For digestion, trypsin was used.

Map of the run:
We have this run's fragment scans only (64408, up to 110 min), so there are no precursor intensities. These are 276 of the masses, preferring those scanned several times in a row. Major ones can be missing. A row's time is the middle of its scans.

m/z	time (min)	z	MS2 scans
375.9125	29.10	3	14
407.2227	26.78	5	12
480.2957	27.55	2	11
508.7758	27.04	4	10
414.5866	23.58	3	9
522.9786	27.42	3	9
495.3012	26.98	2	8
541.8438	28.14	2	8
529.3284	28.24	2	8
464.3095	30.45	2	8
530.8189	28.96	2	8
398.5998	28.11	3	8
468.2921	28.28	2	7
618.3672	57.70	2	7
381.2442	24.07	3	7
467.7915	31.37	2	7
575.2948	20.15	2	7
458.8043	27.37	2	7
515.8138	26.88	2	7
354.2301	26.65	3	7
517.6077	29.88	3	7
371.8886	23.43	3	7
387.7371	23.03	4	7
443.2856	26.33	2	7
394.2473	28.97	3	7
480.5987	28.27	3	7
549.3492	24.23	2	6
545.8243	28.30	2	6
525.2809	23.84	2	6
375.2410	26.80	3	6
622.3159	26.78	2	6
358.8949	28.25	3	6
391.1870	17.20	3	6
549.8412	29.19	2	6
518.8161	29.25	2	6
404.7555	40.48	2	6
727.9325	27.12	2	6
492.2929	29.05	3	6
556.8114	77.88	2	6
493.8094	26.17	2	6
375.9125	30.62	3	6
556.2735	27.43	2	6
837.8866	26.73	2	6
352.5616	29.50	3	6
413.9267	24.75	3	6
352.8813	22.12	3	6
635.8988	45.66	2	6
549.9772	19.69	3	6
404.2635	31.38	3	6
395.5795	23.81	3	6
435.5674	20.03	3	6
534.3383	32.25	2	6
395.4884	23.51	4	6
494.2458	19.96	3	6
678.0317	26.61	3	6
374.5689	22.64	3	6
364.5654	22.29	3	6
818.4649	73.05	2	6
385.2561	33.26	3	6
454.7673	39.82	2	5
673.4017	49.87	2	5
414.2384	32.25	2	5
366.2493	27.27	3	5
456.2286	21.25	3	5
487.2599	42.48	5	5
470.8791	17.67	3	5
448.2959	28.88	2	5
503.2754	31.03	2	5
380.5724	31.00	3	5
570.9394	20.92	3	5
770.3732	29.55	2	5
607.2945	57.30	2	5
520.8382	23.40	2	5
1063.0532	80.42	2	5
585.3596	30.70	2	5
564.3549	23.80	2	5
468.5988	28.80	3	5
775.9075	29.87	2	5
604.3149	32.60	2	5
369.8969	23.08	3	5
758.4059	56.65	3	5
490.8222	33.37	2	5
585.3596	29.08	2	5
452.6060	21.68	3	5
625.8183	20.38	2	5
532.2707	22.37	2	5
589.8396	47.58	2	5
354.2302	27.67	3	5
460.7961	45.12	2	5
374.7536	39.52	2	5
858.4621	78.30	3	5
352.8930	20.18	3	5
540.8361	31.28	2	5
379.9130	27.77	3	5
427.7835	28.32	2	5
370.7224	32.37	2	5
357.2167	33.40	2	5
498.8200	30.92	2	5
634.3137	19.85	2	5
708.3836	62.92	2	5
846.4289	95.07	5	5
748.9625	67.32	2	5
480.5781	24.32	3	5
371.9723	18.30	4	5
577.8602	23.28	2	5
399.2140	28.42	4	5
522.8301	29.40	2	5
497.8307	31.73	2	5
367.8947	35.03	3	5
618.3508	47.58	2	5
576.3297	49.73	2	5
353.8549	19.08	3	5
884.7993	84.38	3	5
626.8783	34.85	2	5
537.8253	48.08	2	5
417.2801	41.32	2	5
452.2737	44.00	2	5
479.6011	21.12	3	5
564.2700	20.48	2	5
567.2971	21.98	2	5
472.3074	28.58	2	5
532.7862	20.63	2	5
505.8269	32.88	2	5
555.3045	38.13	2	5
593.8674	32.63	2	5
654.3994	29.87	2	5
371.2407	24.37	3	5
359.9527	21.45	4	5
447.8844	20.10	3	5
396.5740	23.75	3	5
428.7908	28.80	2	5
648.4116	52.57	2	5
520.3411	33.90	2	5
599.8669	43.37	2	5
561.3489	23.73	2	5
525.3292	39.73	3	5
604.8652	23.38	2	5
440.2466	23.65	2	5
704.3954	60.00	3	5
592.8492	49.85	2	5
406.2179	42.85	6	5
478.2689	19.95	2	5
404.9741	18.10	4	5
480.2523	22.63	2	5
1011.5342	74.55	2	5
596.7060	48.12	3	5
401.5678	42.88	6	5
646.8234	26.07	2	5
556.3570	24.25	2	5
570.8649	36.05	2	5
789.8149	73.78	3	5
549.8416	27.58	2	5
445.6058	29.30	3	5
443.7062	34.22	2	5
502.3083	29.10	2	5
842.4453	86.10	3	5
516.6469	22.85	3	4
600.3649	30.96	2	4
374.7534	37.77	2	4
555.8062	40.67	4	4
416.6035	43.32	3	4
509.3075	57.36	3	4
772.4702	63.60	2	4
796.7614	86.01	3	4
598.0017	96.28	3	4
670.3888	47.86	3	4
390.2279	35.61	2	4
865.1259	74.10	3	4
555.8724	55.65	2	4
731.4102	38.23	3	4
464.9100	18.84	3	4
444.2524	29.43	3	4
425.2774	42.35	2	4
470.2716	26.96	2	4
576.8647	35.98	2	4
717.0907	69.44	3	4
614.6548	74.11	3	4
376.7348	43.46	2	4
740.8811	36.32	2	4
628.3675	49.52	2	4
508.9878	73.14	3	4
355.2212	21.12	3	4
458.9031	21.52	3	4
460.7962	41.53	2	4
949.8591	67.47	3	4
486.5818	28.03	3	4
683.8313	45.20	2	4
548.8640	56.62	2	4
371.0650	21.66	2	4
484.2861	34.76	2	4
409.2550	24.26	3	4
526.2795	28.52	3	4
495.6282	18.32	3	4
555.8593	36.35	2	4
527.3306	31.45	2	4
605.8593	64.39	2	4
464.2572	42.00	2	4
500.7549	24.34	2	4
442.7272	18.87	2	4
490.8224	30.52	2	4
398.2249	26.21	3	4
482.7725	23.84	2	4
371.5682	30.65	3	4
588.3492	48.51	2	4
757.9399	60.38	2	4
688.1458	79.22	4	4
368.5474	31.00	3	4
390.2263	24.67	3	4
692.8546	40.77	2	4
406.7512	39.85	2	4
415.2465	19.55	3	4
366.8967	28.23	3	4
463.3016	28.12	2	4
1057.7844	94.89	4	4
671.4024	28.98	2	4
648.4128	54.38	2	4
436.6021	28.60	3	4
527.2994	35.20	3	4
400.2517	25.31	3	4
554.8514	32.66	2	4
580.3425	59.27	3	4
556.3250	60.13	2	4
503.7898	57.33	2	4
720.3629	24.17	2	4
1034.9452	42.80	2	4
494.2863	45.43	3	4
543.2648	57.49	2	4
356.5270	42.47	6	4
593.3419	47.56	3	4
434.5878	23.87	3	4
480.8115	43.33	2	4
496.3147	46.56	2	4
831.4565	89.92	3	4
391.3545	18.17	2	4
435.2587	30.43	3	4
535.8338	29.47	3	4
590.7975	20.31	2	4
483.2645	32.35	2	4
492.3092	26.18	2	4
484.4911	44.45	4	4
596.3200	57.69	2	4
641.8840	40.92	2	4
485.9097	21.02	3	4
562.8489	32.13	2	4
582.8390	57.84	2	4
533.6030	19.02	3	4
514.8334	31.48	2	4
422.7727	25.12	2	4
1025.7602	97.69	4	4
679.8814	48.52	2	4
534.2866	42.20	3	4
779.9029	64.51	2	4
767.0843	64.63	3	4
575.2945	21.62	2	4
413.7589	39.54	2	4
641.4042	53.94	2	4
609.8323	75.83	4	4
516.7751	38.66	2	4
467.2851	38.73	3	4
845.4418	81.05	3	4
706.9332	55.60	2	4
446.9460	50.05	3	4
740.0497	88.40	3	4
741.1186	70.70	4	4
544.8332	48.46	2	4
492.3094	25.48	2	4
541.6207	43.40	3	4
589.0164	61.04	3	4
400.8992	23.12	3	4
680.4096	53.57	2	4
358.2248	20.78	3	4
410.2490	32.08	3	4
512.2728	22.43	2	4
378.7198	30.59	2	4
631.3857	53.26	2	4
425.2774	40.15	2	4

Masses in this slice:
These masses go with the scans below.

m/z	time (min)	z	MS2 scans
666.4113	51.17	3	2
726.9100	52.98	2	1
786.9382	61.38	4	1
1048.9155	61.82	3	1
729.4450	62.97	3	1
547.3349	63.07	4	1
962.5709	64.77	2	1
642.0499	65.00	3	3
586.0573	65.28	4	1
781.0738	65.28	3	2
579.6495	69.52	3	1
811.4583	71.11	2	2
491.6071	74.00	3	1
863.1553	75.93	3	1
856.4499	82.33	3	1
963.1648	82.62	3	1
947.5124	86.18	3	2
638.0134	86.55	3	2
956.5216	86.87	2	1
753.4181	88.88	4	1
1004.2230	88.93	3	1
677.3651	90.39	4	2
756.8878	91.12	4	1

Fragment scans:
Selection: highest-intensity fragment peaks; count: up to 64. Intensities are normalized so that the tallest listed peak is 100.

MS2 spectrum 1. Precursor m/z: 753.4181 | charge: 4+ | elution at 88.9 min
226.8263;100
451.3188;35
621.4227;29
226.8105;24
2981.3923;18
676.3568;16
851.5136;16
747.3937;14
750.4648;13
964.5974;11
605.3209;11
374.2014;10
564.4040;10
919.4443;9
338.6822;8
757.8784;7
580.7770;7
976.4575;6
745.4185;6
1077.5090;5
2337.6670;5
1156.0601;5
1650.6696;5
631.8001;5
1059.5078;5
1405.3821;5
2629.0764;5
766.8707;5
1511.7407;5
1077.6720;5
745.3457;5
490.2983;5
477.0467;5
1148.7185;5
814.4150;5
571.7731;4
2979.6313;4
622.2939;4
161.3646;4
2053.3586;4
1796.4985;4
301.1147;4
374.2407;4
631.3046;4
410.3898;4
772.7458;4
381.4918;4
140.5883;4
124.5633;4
Hits:
#1 [+304.2071]-ANDAAGDGTTTATVLAQAIITEGLK[+304.2071], 99%
Peak assignments:
301.11  int. NDA
451.32  y(1)
490.30  b(2)
564.40  y(2)
605.32  b(3)
621.42  y(3)
676.36  b(4)
747.39  b(5)
750.46  y(4)
851.51  y(5)
919.44  b(7)
964.60  y(6)
976.46  b(8)
1059.51  b(9)-H2O
1077.51  b(9)
1077.67  y(7)
1148.72  y(8)

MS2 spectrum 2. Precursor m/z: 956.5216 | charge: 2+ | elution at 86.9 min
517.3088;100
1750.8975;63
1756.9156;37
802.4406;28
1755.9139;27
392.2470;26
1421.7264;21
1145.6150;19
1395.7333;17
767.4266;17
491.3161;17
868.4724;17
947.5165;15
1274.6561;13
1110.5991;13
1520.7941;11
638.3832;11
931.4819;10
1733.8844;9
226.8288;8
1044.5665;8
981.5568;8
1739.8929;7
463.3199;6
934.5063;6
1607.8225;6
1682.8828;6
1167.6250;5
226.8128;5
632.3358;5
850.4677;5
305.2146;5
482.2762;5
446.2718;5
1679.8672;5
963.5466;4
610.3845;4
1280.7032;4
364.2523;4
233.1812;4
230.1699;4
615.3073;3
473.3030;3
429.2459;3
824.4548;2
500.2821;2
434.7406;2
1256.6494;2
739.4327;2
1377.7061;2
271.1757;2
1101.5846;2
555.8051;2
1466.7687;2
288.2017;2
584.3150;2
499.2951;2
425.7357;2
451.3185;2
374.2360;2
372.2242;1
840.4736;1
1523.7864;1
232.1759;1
Hits:
#1 [+304.2071]-SVFETIEGLDAGTLR, 99%
Peak assignments:
271.18  y(2)-NH3
288.20  y(2)
305.21  cleaved tag
364.25  a(1)
372.22  y(3)-NH3
392.25  b(1)
429.25  y(4)-NH3
446.27  y(4)
463.32  a(2)
473.30  b(2)-H2O
491.32  b(2)
499.30  y(5)-H2O
500.28  y(5)-NH3
517.31  y(5)
610.38  a(3)
615.31  y(6)-NH3
632.34  y(6)
638.38  b(3)
739.43  a(4)
767.43  b(4)
802.44  y(8)
840.47  a(5)
850.47  b(5)-H2O
868.47  b(5)
931.48  y(9)
947.52  prec-H2O²⁺
963.55  b(6)-H2O
981.56  b(6)
1044.57  y(10)
1110.60  b(7)
1145.62  y(11)
1167.63  b(8)
1256.65  y(12)-H2O
1274.66  y(12)
1280.70  b(9)
1395.73  b(10)
1421.73  y(13)
1466.77  b(11)
1520.79  y(14)
1523.79  b(12)

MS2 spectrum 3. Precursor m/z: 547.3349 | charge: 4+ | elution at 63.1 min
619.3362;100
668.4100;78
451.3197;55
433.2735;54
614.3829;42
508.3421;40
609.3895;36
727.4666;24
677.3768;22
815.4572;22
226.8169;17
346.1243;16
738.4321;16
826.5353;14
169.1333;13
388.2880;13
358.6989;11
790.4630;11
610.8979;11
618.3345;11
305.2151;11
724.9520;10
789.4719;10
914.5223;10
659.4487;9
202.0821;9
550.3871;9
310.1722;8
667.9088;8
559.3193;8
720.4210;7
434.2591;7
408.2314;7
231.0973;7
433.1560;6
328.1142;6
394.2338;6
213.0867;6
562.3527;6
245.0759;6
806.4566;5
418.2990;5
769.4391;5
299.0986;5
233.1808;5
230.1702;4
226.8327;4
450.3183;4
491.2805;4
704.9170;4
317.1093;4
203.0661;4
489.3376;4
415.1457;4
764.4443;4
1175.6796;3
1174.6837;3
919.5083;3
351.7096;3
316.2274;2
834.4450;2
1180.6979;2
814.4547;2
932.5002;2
Hits:
#1 [+304.2071]-QIIEK[+304.2071]DLETGK[+304.2071], 99%
Peak assignments:
305.22  cleaved tag
433.27  b(1)
451.32  y(1)
508.34  y(2)
609.39  y(3)
610.90  b(5)²⁺
668.41  b(6)²⁺
677.38  int. EK[+304.2071]D
720.42  y(4)-H2O
724.95  b(7)²⁺
738.43  y(4)
764.44  y(8)²⁺
789.47  b(8)²⁺
790.46  int. IEK[+304.2071]D

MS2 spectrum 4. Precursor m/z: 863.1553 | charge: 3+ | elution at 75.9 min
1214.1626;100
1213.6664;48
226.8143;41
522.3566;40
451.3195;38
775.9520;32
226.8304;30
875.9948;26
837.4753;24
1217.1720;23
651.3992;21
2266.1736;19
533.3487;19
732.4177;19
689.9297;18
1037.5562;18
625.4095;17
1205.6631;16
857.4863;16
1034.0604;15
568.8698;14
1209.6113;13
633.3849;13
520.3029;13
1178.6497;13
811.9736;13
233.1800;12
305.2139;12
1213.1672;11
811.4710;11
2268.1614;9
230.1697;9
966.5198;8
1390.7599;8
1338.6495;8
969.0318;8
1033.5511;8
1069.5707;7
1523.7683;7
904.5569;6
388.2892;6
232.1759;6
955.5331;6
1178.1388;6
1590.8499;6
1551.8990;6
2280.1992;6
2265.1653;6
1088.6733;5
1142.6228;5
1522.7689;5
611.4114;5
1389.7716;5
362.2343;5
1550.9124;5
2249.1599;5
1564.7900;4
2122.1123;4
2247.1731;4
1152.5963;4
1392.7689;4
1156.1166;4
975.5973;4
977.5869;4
Hits:
#1 [+304.2071]-GSALK[+304.2071]ALEGDAEWEAK[+304.2071], 99%
Peak assignments:
305.21  cleaved tag
362.23  b(1)
451.32  y(1)
520.30  b(3)
522.36  y(2)
533.35  b(5)²⁺
568.87  b(6)²⁺
625.41  b(7)²⁺
633.38  b(4)
651.40  y(3)
689.93  b(8)²⁺
775.95  b(10)²⁺
811.47  b(11)²⁺
811.97  b(11)²⁺ 13C
837.48  y(4)
857.49  prec-NH3³⁺
875.99  b(12)²⁺
966.52  y(5)
969.03  b(13)²⁺
1033.55  b(14)²⁺
1034.06  b(14)²⁺ 13C
1037.56  y(6)
1152.60  y(7)
1209.61  y(8)
1338.65  y(9)
1522.77  y(11)
1523.77  y(11) 13C
1550.91  b(10)

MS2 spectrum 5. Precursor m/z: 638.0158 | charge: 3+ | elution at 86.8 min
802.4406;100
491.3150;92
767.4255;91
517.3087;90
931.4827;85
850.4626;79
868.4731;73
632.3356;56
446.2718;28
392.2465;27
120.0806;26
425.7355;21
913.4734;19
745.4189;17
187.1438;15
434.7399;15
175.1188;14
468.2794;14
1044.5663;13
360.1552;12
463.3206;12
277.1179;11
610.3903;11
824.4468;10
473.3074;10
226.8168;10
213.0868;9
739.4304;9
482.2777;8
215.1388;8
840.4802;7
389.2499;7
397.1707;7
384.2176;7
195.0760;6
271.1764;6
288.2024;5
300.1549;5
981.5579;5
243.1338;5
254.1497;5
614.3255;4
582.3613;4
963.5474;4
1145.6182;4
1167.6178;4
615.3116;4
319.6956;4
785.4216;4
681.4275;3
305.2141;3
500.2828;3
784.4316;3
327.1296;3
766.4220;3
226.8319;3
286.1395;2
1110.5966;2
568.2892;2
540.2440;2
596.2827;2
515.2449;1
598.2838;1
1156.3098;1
The same neutral mass as scan 2, in a different charge state and at about the same time. Recurring here: scan 2's y(2), y(4), y(5), y(6), y(8), y(9), y(10) and y(11).
Hits:
#1 [+304.2071]-SVFETIEGLDAGTLR, 99%
Peak assignments:
120.08  imm(F)
175.12  y(1)
187.14  int. TI-CO
215.14  int. TI
243.13  int. IE
271.18  y(2)-NH3
277.12  int. FE
286.14  int. GLD
288.20  y(2)
300.15  int. IEG
305.21  cleaved tag
389.25  y(3)
392.25  b(1)
446.27  y(4)
463.32  a(2)
473.31  b(2)-H2O
491.32  b(2)
500.28  y(5)-NH3
517.31  y(5)
610.39  a(3)
614.33  y(6)-H2O
615.31  y(6)-NH3
632.34  y(6)
739.43  a(4)
745.42  y(7)
767.43  b(4)
784.43  y(8)-H2O
785.42  y(8)-NH3
802.44  y(8)
840.48  a(5)
850.46  b(5)-H2O
868.47  b(5)
913.47  y(9)-H2O
931.48  y(9)
963.55  b(6)-H2O
981.56  b(6)
1044.57  y(10)
1110.60  b(7)
1145.62  y(11)
1167.62  b(8)

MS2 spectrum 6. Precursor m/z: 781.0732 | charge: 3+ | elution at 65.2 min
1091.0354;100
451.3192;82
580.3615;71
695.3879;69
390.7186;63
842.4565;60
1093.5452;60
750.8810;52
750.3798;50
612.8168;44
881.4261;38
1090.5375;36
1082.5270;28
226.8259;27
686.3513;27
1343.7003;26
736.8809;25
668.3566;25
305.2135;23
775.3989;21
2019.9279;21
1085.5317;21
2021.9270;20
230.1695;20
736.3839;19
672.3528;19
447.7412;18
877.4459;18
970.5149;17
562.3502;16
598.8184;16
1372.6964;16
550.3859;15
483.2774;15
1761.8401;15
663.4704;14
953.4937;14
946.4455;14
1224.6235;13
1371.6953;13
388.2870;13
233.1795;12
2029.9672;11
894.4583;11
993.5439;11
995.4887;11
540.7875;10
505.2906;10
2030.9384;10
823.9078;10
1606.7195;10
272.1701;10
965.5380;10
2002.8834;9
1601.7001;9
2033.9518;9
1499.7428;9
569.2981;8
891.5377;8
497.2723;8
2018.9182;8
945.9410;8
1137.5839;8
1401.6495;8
Hits:
#1 [+304.2071]-GRFDNVSGSFQFDEK[+304.2071], 99%
Peak assignments:
305.21  cleaved tag
390.72  b(4)²⁺
447.74  b(5)²⁺
451.32  y(1)
497.27  b(6)²⁺
540.79  b(7)²⁺
562.35  y(2)-H2O
569.30  b(8)²⁺
580.36  y(2)
612.82  b(9)²⁺
686.35  b(10)²⁺
695.39  y(3)
750.38  b(11)²⁺
750.88  b(11)²⁺ 13C
775.40  prec-NH3³⁺
823.91  b(12)²⁺
842.46  y(4)
877.45  b(5)-NH3
881.43  b(13)²⁺
945.94  b(14)²⁺
946.45  b(14)²⁺ 13C
953.49  y(5)-NH3
970.51  y(5)
993.54  b(6)
1137.58  b(8)
1224.62  b(9)
1343.70  a(10)
1371.70  b(10)
1372.70  b(10) 13C
1499.74  b(11)
1761.84  b(13)

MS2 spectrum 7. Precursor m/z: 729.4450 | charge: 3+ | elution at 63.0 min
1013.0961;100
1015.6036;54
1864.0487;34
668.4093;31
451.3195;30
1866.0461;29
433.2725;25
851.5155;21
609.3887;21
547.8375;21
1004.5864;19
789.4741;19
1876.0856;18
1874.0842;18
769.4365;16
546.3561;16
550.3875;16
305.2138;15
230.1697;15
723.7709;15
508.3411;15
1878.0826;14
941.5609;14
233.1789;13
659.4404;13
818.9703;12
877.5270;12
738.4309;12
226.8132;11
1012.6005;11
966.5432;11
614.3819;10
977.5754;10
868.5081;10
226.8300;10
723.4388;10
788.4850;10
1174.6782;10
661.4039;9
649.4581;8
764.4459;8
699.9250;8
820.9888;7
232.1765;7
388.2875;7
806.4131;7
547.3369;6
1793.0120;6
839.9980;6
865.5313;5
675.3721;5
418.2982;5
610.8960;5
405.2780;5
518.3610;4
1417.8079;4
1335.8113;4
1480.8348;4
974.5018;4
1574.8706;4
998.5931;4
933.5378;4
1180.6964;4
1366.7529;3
The same neutral mass as scan 3, in a different charge state and at about the same time. The peaks in common include that scan's b(5)²⁺, b(6)²⁺, b(8)²⁺, y(1), y(2), y(3), y(4) and y(8)²⁺.
Hits:
#1 [+304.2071]-QIIEK[+304.2071]DLETGK[+304.2071], 99%
Peak assignments:
305.21  cleaved tag
405.28  a(1)
433.27  b(1)
451.32  y(1)
508.34  y(2)
518.36  a(2)
546.36  b(2)
609.39  y(3)
610.90  b(5)²⁺
659.44  b(3)
668.41  b(6)²⁺
699.93  y(7)²⁺
723.44  prec-H2O³⁺
723.77  prec-NH3³⁺
738.43  y(4)
764.45  y(8)²⁺
788.49  b(4)
789.47  b(8)²⁺
820.99  y(9)²⁺
840.00  b(9)²⁺
851.52  y(5)
868.51  b(10)²⁺
877.53  y(10)²⁺
966.54  y(6)
1335.81  b(6)

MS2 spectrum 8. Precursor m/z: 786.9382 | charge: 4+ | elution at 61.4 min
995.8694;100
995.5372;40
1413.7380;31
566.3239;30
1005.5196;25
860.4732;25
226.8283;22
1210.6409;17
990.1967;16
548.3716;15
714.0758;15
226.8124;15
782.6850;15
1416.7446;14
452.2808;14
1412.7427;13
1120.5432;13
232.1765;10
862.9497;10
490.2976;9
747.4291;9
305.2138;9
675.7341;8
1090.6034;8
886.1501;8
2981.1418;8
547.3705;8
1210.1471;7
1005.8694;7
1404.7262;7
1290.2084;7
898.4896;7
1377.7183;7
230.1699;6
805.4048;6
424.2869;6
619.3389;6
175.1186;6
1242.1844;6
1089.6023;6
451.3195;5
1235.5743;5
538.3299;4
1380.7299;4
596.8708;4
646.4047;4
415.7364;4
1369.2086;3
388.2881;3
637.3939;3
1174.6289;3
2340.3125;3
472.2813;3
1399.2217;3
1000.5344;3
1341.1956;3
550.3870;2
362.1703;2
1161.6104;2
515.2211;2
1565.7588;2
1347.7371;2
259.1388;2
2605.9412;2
Hits:
#1 [+304.2071]-FNPPK[+304.2071]VEGK[+304.2071]DDVTGEELTTR, 99%
Peak assignments:
175.12  y(1)
259.14  y(2)-NH3
305.21  cleaved tag
424.29  a(1)
452.28  b(1)
472.28  y(4)-H2O
490.30  y(4)
538.33  a(2)
566.32  b(2)
596.87  b(5)²⁺
619.34  y(5)
637.39  b(9)³⁺
646.40  b(6)²⁺
675.73  b(10)³⁺
714.08  b(11)³⁺
782.69  prec-NH3⁴⁺
805.40  y(7)
860.47  y(18)³⁺
862.95  y(13)²⁺
898.49  y(19)³⁺
1005.52  y(9)
1120.54  y(10)
1235.57  y(11)
1290.21  y(18)²⁺
2340.31  b(13)

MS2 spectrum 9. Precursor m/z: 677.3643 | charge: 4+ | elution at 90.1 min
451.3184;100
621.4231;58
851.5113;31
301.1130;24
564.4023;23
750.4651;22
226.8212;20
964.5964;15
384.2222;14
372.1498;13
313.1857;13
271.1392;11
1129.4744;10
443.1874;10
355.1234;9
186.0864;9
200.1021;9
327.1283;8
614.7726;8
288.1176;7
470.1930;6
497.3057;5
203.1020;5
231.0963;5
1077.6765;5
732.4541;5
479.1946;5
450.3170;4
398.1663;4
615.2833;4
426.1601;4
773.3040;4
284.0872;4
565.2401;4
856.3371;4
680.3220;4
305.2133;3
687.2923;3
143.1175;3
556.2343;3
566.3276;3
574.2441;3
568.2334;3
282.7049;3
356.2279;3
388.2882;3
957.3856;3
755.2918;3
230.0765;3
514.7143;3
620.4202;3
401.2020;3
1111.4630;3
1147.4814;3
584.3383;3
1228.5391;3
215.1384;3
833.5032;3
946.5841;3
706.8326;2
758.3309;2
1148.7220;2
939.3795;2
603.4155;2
Against scan 1, this peptide measures about 304.22 Da lighter. Shared peaks include scan 1's y(1), y(2), y(3), y(4), y(5), y(6), y(7) and y(8). Shifted by that mass: that scan's b(2) to 186.09, b(3) to 301.11, b(4) to 372.15, b(5) to 443.19, b(9) to 773.30.
Hits:
#1 ANDAAGDGTTTATVLAQAIITEGLK[+304.2071], 99%
Peak assignments:
186.09  b(2)
200.10  int. AQ
203.10  int. TT
215.14  int. IT
230.08  int. ND
231.10  int. TE
271.14  int. AQA
282.70  y(2)²⁺
284.09  b(3)-NH3
288.12  int. TEG
301.11  b(3)
305.21  cleaved tag
313.19  int. LAQ
355.12  b(4)-NH3
372.15  b(4)
384.22  int. LAQA
401.20  int. ITEG
426.16  b(5)-NH3
443.19  b(5)
451.32  y(1)
564.40  y(2)
603.42  y(3)-H2O
621.42  y(3)
732.45  y(4)-H2O
750.47  y(4)
755.29  b(9)-H2O
773.30  b(9)
833.50  y(5)-H2O
851.51  y(5)
856.34  b(10)-H2O
946.58  y(6)-H2O
957.39  b(11)-H2O
964.60  y(6)
1077.68  y(7)
1129.47  b(13)-H2O
1147.48  b(13)
1148.72  y(8)
1228.54  b(14)-H2O

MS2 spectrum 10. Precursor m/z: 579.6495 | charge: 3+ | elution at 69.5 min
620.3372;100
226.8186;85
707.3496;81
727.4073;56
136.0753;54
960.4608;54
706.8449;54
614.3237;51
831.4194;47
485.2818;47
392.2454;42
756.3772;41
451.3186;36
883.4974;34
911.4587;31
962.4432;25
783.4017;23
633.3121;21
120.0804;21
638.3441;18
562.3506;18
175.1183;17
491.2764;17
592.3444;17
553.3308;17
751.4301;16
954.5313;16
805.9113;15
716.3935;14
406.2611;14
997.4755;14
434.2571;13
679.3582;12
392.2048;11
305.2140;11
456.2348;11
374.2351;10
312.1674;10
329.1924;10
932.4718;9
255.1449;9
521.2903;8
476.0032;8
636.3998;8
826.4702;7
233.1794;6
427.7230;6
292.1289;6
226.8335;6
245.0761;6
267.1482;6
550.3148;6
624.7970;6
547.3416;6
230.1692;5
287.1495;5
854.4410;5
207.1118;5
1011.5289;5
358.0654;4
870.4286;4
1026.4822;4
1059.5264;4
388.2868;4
Hits:
#1 [+304.2071]-SPMYAGVIEGVGPR, 99%
Peak assignments:
136.08  imm(Y)
175.12  y(1)
255.14  y(2)-NH3
292.13  int. YAG
305.21  cleaved tag
312.17  y(3)-NH3
329.19  y(3)
392.25  b(1)
485.28  y(5)
592.34  a(3)
614.32  y(6)
620.34  b(3)
727.41  y(7)
783.40  b(4)
826.47  y(8)
854.44  b(5)
883.50  y(9)
911.46  b(6)
954.53  y(10)

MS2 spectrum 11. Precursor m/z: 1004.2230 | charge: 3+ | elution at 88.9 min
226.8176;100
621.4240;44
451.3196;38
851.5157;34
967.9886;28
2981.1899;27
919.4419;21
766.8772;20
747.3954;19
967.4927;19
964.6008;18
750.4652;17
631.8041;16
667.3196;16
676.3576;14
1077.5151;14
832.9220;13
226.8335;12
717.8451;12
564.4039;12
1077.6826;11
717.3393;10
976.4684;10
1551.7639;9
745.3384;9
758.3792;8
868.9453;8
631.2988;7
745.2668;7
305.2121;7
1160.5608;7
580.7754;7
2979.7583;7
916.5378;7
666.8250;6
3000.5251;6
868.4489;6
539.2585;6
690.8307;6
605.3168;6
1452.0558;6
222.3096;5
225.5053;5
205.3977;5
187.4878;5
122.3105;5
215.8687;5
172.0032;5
Same neutral mass as scan 1, in a different charge state and at about the same time. Recurring here: scan 1's b(9), y(1), y(2), y(3), y(4), y(5), y(6) and y(7).
Hits:
#1 [+304.2071]-ANDAAGDGTTTATVLAQAIITEGLK[+304.2071], 99%
Peak assignments:
305.21  cleaved tag
451.32  y(1)
564.40  y(2)
605.32  b(3)
621.42  y(3)
676.36  b(4)
747.40  b(5)
750.47  y(4)
851.52  y(5)
919.44  b(7)
964.60  y(6)
976.47  b(8)
1077.52  b(9)
1077.68  y(7)
1160.56  b(10)-H2O

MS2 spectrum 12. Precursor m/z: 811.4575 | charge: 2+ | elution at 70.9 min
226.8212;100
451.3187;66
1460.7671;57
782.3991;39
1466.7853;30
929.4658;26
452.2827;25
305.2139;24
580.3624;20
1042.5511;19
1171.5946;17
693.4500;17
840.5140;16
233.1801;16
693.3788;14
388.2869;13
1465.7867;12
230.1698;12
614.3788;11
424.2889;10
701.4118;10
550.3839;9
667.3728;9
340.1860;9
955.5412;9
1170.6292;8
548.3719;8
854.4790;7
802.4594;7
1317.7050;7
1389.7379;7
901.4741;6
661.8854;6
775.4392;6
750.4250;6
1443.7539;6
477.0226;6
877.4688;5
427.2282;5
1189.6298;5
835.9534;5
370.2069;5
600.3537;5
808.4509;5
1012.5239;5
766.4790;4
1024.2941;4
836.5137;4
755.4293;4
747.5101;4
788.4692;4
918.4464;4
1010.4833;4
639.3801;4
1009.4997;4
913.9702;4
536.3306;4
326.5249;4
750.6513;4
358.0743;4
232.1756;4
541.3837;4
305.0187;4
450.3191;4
Hits:
#1 [+304.2071]-FSQDFIEK[+304.2071], 99%
Peak assignments:
305.21  cleaved tag
424.29  a(1)
451.32  y(1)
452.28  b(1)
580.36  y(2)
639.38  a(3)
667.37  b(3)
693.45  y(3)
782.40  b(4)
802.46  prec-H2O²⁺
840.51  y(4)
901.47  a(5)
929.47  b(5)
955.54  y(5)
1042.55  b(6)
1170.63  y(7)
1171.59  b(7)

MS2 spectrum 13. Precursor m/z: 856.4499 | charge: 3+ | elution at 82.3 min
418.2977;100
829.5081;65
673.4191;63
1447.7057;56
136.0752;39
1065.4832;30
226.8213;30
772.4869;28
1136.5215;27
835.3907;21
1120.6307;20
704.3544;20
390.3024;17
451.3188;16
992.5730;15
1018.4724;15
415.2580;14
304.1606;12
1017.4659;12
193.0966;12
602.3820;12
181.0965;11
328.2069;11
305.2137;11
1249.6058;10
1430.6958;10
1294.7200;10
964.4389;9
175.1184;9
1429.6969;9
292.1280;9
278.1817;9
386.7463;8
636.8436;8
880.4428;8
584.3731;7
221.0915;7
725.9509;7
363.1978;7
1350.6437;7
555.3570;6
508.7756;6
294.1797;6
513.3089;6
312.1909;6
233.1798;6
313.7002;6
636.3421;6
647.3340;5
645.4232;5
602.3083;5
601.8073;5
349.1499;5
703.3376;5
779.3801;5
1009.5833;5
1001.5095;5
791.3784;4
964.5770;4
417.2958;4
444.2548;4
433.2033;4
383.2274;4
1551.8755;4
Hits:
#1 [+304.2071]-IPSAVGYQPTLATEMGTLQ[+0.9840]ER, 99%
Peak assignments:
136.08  imm(Y)
175.12  y(1)
193.10  int. GY-CO
221.09  int. GY
292.13  int. YQ
294.18  int. PTL-H2O
304.16  y(2)
305.21  cleaved tag
312.19  int. PTL
349.15  int. GYQ
383.23  int. PTLA
390.30  a(1)
418.30  b(1)
433.20  y(3)
584.37  b(3)-H2O
602.38  b(3)
645.42  a(4)
647.33  y(5)
673.42  b(4)
704.35  y(6)
772.49  b(5)
779.38  y(14)-H2O²⁺
829.51  b(6)
835.39  y(7)
964.44  y(8)
964.58  a(7)
992.57  b(7)
1065.48  y(9)
1120.63  b(8)
1136.52  y(10)
1249.61  y(11)
1350.64  y(12)
1429.70  y(13)-H2O
1430.70  y(13)-H2O 13C
1447.71  y(13)

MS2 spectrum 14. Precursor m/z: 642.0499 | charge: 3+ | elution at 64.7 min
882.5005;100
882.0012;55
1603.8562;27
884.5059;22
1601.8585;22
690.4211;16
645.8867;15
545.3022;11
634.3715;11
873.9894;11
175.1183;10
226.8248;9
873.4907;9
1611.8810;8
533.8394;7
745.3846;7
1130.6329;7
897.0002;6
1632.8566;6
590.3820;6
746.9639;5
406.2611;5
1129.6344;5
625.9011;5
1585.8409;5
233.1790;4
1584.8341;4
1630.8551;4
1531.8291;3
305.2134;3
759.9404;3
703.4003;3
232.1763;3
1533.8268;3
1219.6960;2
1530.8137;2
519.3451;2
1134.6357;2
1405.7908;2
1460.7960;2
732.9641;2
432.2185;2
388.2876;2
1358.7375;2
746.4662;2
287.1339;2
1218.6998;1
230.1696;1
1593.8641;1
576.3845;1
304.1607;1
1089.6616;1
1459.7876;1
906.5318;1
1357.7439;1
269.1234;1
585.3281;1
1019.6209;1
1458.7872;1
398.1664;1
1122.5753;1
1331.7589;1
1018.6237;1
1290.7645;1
Hits:
#1 [+304.2071]-TIDK[+304.2071]LAELQER, 99%
Peak assignments:
175.12  y(1)
287.13  y(2)-NH3
304.16  y(2)
305.21  cleaved tag
406.26  b(1)
432.22  y(3)
519.35  b(2)
533.84  b(4)²⁺
545.30  y(4)
590.38  b(5)²⁺
625.90  b(6)²⁺
634.37  b(3)
645.89  y(8)²⁺
690.42  b(7)²⁺
703.40  y(9)²⁺
745.38  y(6)
746.47  int. K[+304.2071]LAE
746.96  b(8)²⁺
759.94  y(10)²⁺
1290.76  y(8)
1405.79  y(9)

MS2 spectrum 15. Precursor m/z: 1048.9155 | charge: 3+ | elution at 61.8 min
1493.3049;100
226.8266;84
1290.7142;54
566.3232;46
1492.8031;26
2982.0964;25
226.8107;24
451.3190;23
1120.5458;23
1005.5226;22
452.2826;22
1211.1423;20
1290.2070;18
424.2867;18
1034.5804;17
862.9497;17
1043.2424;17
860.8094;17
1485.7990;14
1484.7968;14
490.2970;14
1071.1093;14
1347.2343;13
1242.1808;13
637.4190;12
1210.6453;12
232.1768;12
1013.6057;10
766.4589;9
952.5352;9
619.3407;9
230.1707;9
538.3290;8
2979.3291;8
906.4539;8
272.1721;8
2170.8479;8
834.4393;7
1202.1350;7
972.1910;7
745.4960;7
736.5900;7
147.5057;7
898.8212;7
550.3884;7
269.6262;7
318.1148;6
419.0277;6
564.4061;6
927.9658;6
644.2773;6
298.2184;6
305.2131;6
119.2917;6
Same neutral mass as scan 8, at another charge and at about the same time. The peaks in common include that scan's b(1), b(2), y(4), y(5), y(9), y(10), y(13)²⁺ and y(18)²⁺.
Hits:
#1 [+304.2071]-FNPPK[+304.2071]VEGK[+304.2071]DDVTGEELTTR, 99%
Peak assignments:
305.21  cleaved tag
424.29  a(1)
452.28  b(1)
490.30  y(4)
538.33  a(2)
566.32  b(2)
619.34  y(5)
834.44  y(12)²⁺
862.95  y(13)²⁺
906.45  y(8)
1005.52  y(9)
1043.24  prec-NH3³⁺
1120.55  y(10)
1290.21  y(18)²⁺
1290.71  y(18)²⁺ 13C
1347.23  y(19)²⁺
1485.80  b(19)²⁺

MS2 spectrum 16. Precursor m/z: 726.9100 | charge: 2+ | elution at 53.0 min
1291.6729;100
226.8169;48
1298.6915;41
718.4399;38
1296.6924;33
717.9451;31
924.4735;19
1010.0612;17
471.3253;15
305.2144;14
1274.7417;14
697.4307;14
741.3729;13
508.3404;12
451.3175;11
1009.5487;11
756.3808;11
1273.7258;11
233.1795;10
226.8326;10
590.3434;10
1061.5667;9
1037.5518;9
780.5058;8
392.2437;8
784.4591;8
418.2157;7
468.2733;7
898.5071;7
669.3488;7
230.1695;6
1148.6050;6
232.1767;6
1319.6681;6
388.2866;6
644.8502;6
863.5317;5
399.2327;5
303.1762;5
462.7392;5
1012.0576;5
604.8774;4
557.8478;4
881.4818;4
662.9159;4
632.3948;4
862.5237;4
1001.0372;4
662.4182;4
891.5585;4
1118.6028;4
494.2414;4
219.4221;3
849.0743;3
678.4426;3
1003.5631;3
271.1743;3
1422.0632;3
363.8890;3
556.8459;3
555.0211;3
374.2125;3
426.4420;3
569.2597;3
Hits:
#1 [+304.2071]-SYNSPAILQR, 99%
Peak assignments:
303.18  y(2)
305.21  cleaved tag
392.24  b(1)
399.23  y(3)-NH3
669.35  b(3)
697.43  y(6)
756.38  b(4)
784.46  y(7)
881.48  y(8)-NH3
898.51  y(8)
924.47  b(6)
1037.55  b(7)
1061.57  y(9)

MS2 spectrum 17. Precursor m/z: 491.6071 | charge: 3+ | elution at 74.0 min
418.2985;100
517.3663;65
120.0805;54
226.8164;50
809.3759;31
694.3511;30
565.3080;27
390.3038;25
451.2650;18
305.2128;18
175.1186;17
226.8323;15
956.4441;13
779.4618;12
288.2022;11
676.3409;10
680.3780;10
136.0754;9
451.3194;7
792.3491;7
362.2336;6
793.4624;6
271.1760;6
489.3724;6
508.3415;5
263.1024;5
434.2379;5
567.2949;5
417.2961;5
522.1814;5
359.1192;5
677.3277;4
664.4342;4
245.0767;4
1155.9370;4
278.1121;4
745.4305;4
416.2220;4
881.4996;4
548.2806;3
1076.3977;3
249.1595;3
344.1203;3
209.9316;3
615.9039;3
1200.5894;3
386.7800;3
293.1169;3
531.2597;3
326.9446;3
Hits:
#1 [+304.2071]-IVFDENYIR, 99%
Peak assignments:
120.08  imm(F)
136.08  imm(Y)
175.12  y(1)
245.08  int. DE
263.10  int. FD
271.18  y(2)-NH3
278.11  int. NY
288.20  y(2)
305.21  cleaved tag
359.12  int. DEN
390.30  a(1)
418.30  b(1)
434.24  y(3)-NH3
451.27  y(3)
489.37  a(2)
517.37  b(2)
522.18  int. DENY
548.28  y(4)-NH3
565.31  y(4)
664.43  b(3)
676.34  y(5)-H2O
677.33  y(5)-NH3
694.35  y(5)
779.46  b(4)
792.35  y(6)-NH3
809.38  y(6)
956.44  y(7)

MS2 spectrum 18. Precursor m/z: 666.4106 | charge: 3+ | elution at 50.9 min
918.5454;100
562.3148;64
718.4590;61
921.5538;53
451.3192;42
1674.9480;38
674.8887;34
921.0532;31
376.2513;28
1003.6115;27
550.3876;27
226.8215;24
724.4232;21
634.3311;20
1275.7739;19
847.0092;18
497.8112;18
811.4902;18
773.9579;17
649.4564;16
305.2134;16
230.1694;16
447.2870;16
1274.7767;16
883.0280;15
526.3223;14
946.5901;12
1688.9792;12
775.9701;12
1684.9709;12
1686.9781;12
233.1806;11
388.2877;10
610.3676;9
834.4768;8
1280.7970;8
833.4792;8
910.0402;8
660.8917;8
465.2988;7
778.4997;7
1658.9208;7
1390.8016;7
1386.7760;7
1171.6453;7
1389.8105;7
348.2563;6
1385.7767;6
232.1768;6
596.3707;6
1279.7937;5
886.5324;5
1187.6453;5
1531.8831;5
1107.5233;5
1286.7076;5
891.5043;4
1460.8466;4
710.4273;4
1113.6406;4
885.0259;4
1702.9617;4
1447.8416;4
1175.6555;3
Hits:
#1 [+304.2071]-AAN[+0.9840]K[+304.2071]GPAEVVK[+304.2071], 99%
Peak assignments:
305.21  cleaved tag
348.26  a(1)
376.25  b(1)
447.29  b(2)
451.32  y(1)
497.81  b(4)²⁺
526.32  b(5)²⁺
550.39  y(2)
562.31  b(3)
610.37  b(7)²⁺
649.46  y(3)
674.89  b(8)²⁺
718.46  y(8)²⁺
724.42  b(9)²⁺
773.96  b(10)²⁺
775.97  y(9)²⁺
778.50  y(4)
811.49  y(10)²⁺
946.59  y(6)
1003.61  y(7)
1447.84  b(9)

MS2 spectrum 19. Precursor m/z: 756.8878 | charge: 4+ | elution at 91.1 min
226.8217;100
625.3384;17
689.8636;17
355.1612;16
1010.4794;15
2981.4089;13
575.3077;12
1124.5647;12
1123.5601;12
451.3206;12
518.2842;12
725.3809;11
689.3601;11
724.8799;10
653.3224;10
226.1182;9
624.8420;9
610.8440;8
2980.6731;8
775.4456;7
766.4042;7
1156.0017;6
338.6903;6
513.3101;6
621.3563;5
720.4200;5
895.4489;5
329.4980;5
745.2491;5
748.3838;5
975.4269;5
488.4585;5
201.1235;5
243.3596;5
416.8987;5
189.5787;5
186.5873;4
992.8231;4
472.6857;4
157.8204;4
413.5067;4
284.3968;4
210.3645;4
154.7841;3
Hits:
#1 [+304.2071]-AHYVLM[+15.9949]NVEAPQEVIDELETTFR, 99%
Peak assignments:
338.69  b(3)²⁺
355.16  int. PQE
513.31  b(2)
518.28  b(6)²⁺
575.31  b(7)²⁺
624.84  b(8)²⁺
653.32  y(5)
689.36  b(9)²⁺
689.86  b(9)²⁺ 13C
724.88  b(10)²⁺
725.38  b(10)²⁺ 13C
766.40  y(6)
775.45  b(4)
895.45  y(7)
1010.48  y(8)
1123.56  y(9)
1124.56  y(9) 13C

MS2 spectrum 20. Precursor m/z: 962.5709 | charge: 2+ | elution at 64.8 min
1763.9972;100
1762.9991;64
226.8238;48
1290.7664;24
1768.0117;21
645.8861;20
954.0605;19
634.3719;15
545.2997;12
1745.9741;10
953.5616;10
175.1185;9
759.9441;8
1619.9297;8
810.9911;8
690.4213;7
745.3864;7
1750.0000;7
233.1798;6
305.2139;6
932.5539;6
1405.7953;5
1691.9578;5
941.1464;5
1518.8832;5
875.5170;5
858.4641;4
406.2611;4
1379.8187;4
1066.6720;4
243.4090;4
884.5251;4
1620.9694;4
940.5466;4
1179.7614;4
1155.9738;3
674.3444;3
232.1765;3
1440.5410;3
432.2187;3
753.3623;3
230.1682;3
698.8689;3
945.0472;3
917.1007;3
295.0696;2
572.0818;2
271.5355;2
Same neutral mass as scan 14, in a different charge state and at about the same time. The peaks in common include that scan's y(1), y(3), y(4), y(6), y(8), y(8)²⁺, y(9) and y(10)²⁺.
Hits:
#1 [+304.2071]-TIDK[+304.2071]LAELQER, 99%
Peak assignments:
175.12  y(1)
305.21  cleaved tag
406.26  b(1)
432.22  y(3)
545.30  y(4)
634.37  b(3)
645.89  y(8)²⁺
674.34  y(5)
690.42  b(7)²⁺
745.39  y(6)
759.94  y(10)²⁺
810.99  b(9)²⁺
858.46  y(7)
875.52  b(10)²⁺
953.56  prec-H2O²⁺
954.06  prec-NH3²⁺
1066.67  b(4)
1179.76  b(5)
1290.77  y(8)
1405.80  y(9)
1518.88  y(10)
1620.97  b(9)

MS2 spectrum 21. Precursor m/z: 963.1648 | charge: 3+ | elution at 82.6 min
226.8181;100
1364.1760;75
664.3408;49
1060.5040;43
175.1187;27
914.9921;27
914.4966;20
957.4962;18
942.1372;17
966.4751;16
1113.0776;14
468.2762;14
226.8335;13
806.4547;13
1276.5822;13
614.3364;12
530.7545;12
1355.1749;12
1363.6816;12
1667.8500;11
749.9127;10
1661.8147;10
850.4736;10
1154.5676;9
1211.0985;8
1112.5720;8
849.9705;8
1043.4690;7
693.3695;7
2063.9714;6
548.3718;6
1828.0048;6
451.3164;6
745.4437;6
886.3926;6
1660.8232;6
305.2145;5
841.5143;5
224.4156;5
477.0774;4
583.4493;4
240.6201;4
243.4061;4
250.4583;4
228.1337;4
Hits:
#1 [+304.2071]-YLFIDRDGTLISEPPSDFQVDR, 99%
Peak assignments:
175.12  y(1)
228.13  int. QV
305.21  cleaved tag
468.28  b(1)
530.75  y(9)²⁺
614.34  b(7)²⁺
664.34  y(5)
693.37  b(9)²⁺
749.91  b(10)²⁺
806.45  b(11)²⁺
841.51  b(4)
849.97  b(12)²⁺
850.47  b(12)²⁺ 13C
914.50  b(13)²⁺
914.99  b(13)²⁺ 13C
957.50  prec-NH3³⁺
966.48  y(17)²⁺
1043.47  y(9)-NH3
1060.50  y(9)
1112.57  b(17)²⁺
1113.08  b(17)²⁺ 13C
1276.58  y(11)
1660.82  y(15)
1661.81  y(15) 13C

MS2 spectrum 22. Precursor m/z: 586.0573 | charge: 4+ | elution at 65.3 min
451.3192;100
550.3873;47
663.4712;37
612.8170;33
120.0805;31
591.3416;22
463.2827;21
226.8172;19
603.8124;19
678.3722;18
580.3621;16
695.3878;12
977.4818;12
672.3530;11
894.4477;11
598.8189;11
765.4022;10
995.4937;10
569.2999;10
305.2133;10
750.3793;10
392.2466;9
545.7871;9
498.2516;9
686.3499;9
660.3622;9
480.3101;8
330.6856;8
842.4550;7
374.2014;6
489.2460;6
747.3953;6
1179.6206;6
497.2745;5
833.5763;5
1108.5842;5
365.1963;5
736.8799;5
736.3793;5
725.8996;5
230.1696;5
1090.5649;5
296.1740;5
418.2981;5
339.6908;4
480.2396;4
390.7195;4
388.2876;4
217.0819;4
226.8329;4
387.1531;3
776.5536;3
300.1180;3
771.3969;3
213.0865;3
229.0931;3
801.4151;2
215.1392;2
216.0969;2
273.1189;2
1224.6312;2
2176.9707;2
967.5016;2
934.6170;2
The same neutral mass as scan 6, at another charge and at about the same time. Shared peaks include scan 6's b(9), b(9)²⁺, b(10)²⁺, b(11)²⁺, y(1), y(2), y(3) and y(4).
Hits:
#1 [+304.2071]-GRFDNVSGSFQFDEK[+304.2071], 99%
Peak assignments:
120.08  imm(F)
305.21  cleaved tag
390.72  b(4)²⁺
451.32  y(1)
497.27  b(6)²⁺
569.30  b(8)²⁺
580.36  y(2)
603.81  b(9)-H2O²⁺
612.82  b(9)²⁺
686.35  b(10)²⁺
695.39  y(3)
750.38  b(11)²⁺
842.46  y(4)
1224.63  b(9)
Probable second peptide in the scan: [+304.2071]-SAQSSETIANNTGILVK[+304.2071] (4+), giving b(2) 463.28, y(2) 550.39, b(3) 591.34, y(3) 663.47, b(4) 678.37, b(5) 765.40, y(4) 776.55, y(5) 833.58, b(6) 894.45, b(7) 995.49, b(8) 1108.58, b(9) 1179.62

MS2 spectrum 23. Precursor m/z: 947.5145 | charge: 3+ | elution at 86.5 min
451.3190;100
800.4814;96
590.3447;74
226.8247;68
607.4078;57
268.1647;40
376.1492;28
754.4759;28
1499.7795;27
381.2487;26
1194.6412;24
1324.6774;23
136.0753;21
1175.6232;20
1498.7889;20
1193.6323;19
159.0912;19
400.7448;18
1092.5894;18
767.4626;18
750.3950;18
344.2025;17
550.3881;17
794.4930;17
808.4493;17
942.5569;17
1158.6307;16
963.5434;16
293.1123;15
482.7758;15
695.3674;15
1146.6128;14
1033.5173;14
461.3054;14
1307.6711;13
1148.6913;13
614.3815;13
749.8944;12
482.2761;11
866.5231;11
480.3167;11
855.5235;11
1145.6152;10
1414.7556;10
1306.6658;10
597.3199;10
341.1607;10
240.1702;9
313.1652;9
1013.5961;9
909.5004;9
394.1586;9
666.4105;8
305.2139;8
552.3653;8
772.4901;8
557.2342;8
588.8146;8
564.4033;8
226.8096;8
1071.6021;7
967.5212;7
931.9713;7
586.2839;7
Hits:
#1 [+304.2071]-GDFAITGPGWTGDLPTGVTEIK[+304.2071], 90%
Peak assignments:
159.09  imm(W)
305.21  cleaved tag
451.32  y(1)
564.40  y(2)
695.37  b(4)
794.49  y(4)
808.45  b(5)
909.50  b(6)
1148.69  y(8)
1306.67  b(10)
1307.67  b(10) 13C

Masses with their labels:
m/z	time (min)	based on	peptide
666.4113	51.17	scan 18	[+304.2071]-AAN[+0.9840]K[+304.2071]GPAEVVK[+304.2071]
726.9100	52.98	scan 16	[+304.2071]-SYNSPAILQR
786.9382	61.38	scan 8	[+304.2071]-FNPPK[+304.2071]VEGK[+304.2071]DDVTGEELTTR
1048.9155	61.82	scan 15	[+304.2071]-FNPPK[+304.2071]VEGK[+304.2071]DDVTGEELTTR
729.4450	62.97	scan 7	[+304.2071]-QIIEK[+304.2071]DLETGK[+304.2071]
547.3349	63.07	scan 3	[+304.2071]-QIIEK[+304.2071]DLETGK[+304.2071]
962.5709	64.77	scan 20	[+304.2071]-TIDK[+304.2071]LAELQER
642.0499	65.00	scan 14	[+304.2071]-TIDK[+304.2071]LAELQER
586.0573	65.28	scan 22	[+304.2071]-GRFDNVSGSFQFDEK[+304.2071]
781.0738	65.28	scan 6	[+304.2071]-GRFDNVSGSFQFDEK[+304.2071]
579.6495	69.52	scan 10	[+304.2071]-SPMYAGVIEGVGPR
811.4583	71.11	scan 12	[+304.2071]-FSQDFIEK[+304.2071]
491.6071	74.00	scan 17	[+304.2071]-IVFDENYIR
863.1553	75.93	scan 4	[+304.2071]-GSALK[+304.2071]ALEGDAEWEAK[+304.2071]
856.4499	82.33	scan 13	[+304.2071]-IPSAVGYQPTLATEMGTLQ[+0.9840]ER
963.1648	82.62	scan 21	[+304.2071]-YLFIDRDGTLISEPPSDFQVDR
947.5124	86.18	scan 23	[+304.2071]-GDFAITGPGWTGDLPTGVTEIK[+304.2071]
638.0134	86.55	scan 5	[+304.2071]-SVFETIEGLDAGTLR
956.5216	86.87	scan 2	[+304.2071]-SVFETIEGLDAGTLR
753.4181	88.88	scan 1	[+304.2071]-ANDAAGDGTTTATVLAQAIITEGLK[+304.2071]
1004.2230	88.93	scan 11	[+304.2071]-ANDAAGDGTTTATVLAQAIITEGLK[+304.2071]
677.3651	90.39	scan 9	ANDAAGDGTTTATVLAQAIITEGLK[+304.2071]
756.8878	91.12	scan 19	[+304.2071]-AHYVLM[+15.9949]NVEAPQEVIDELETTFR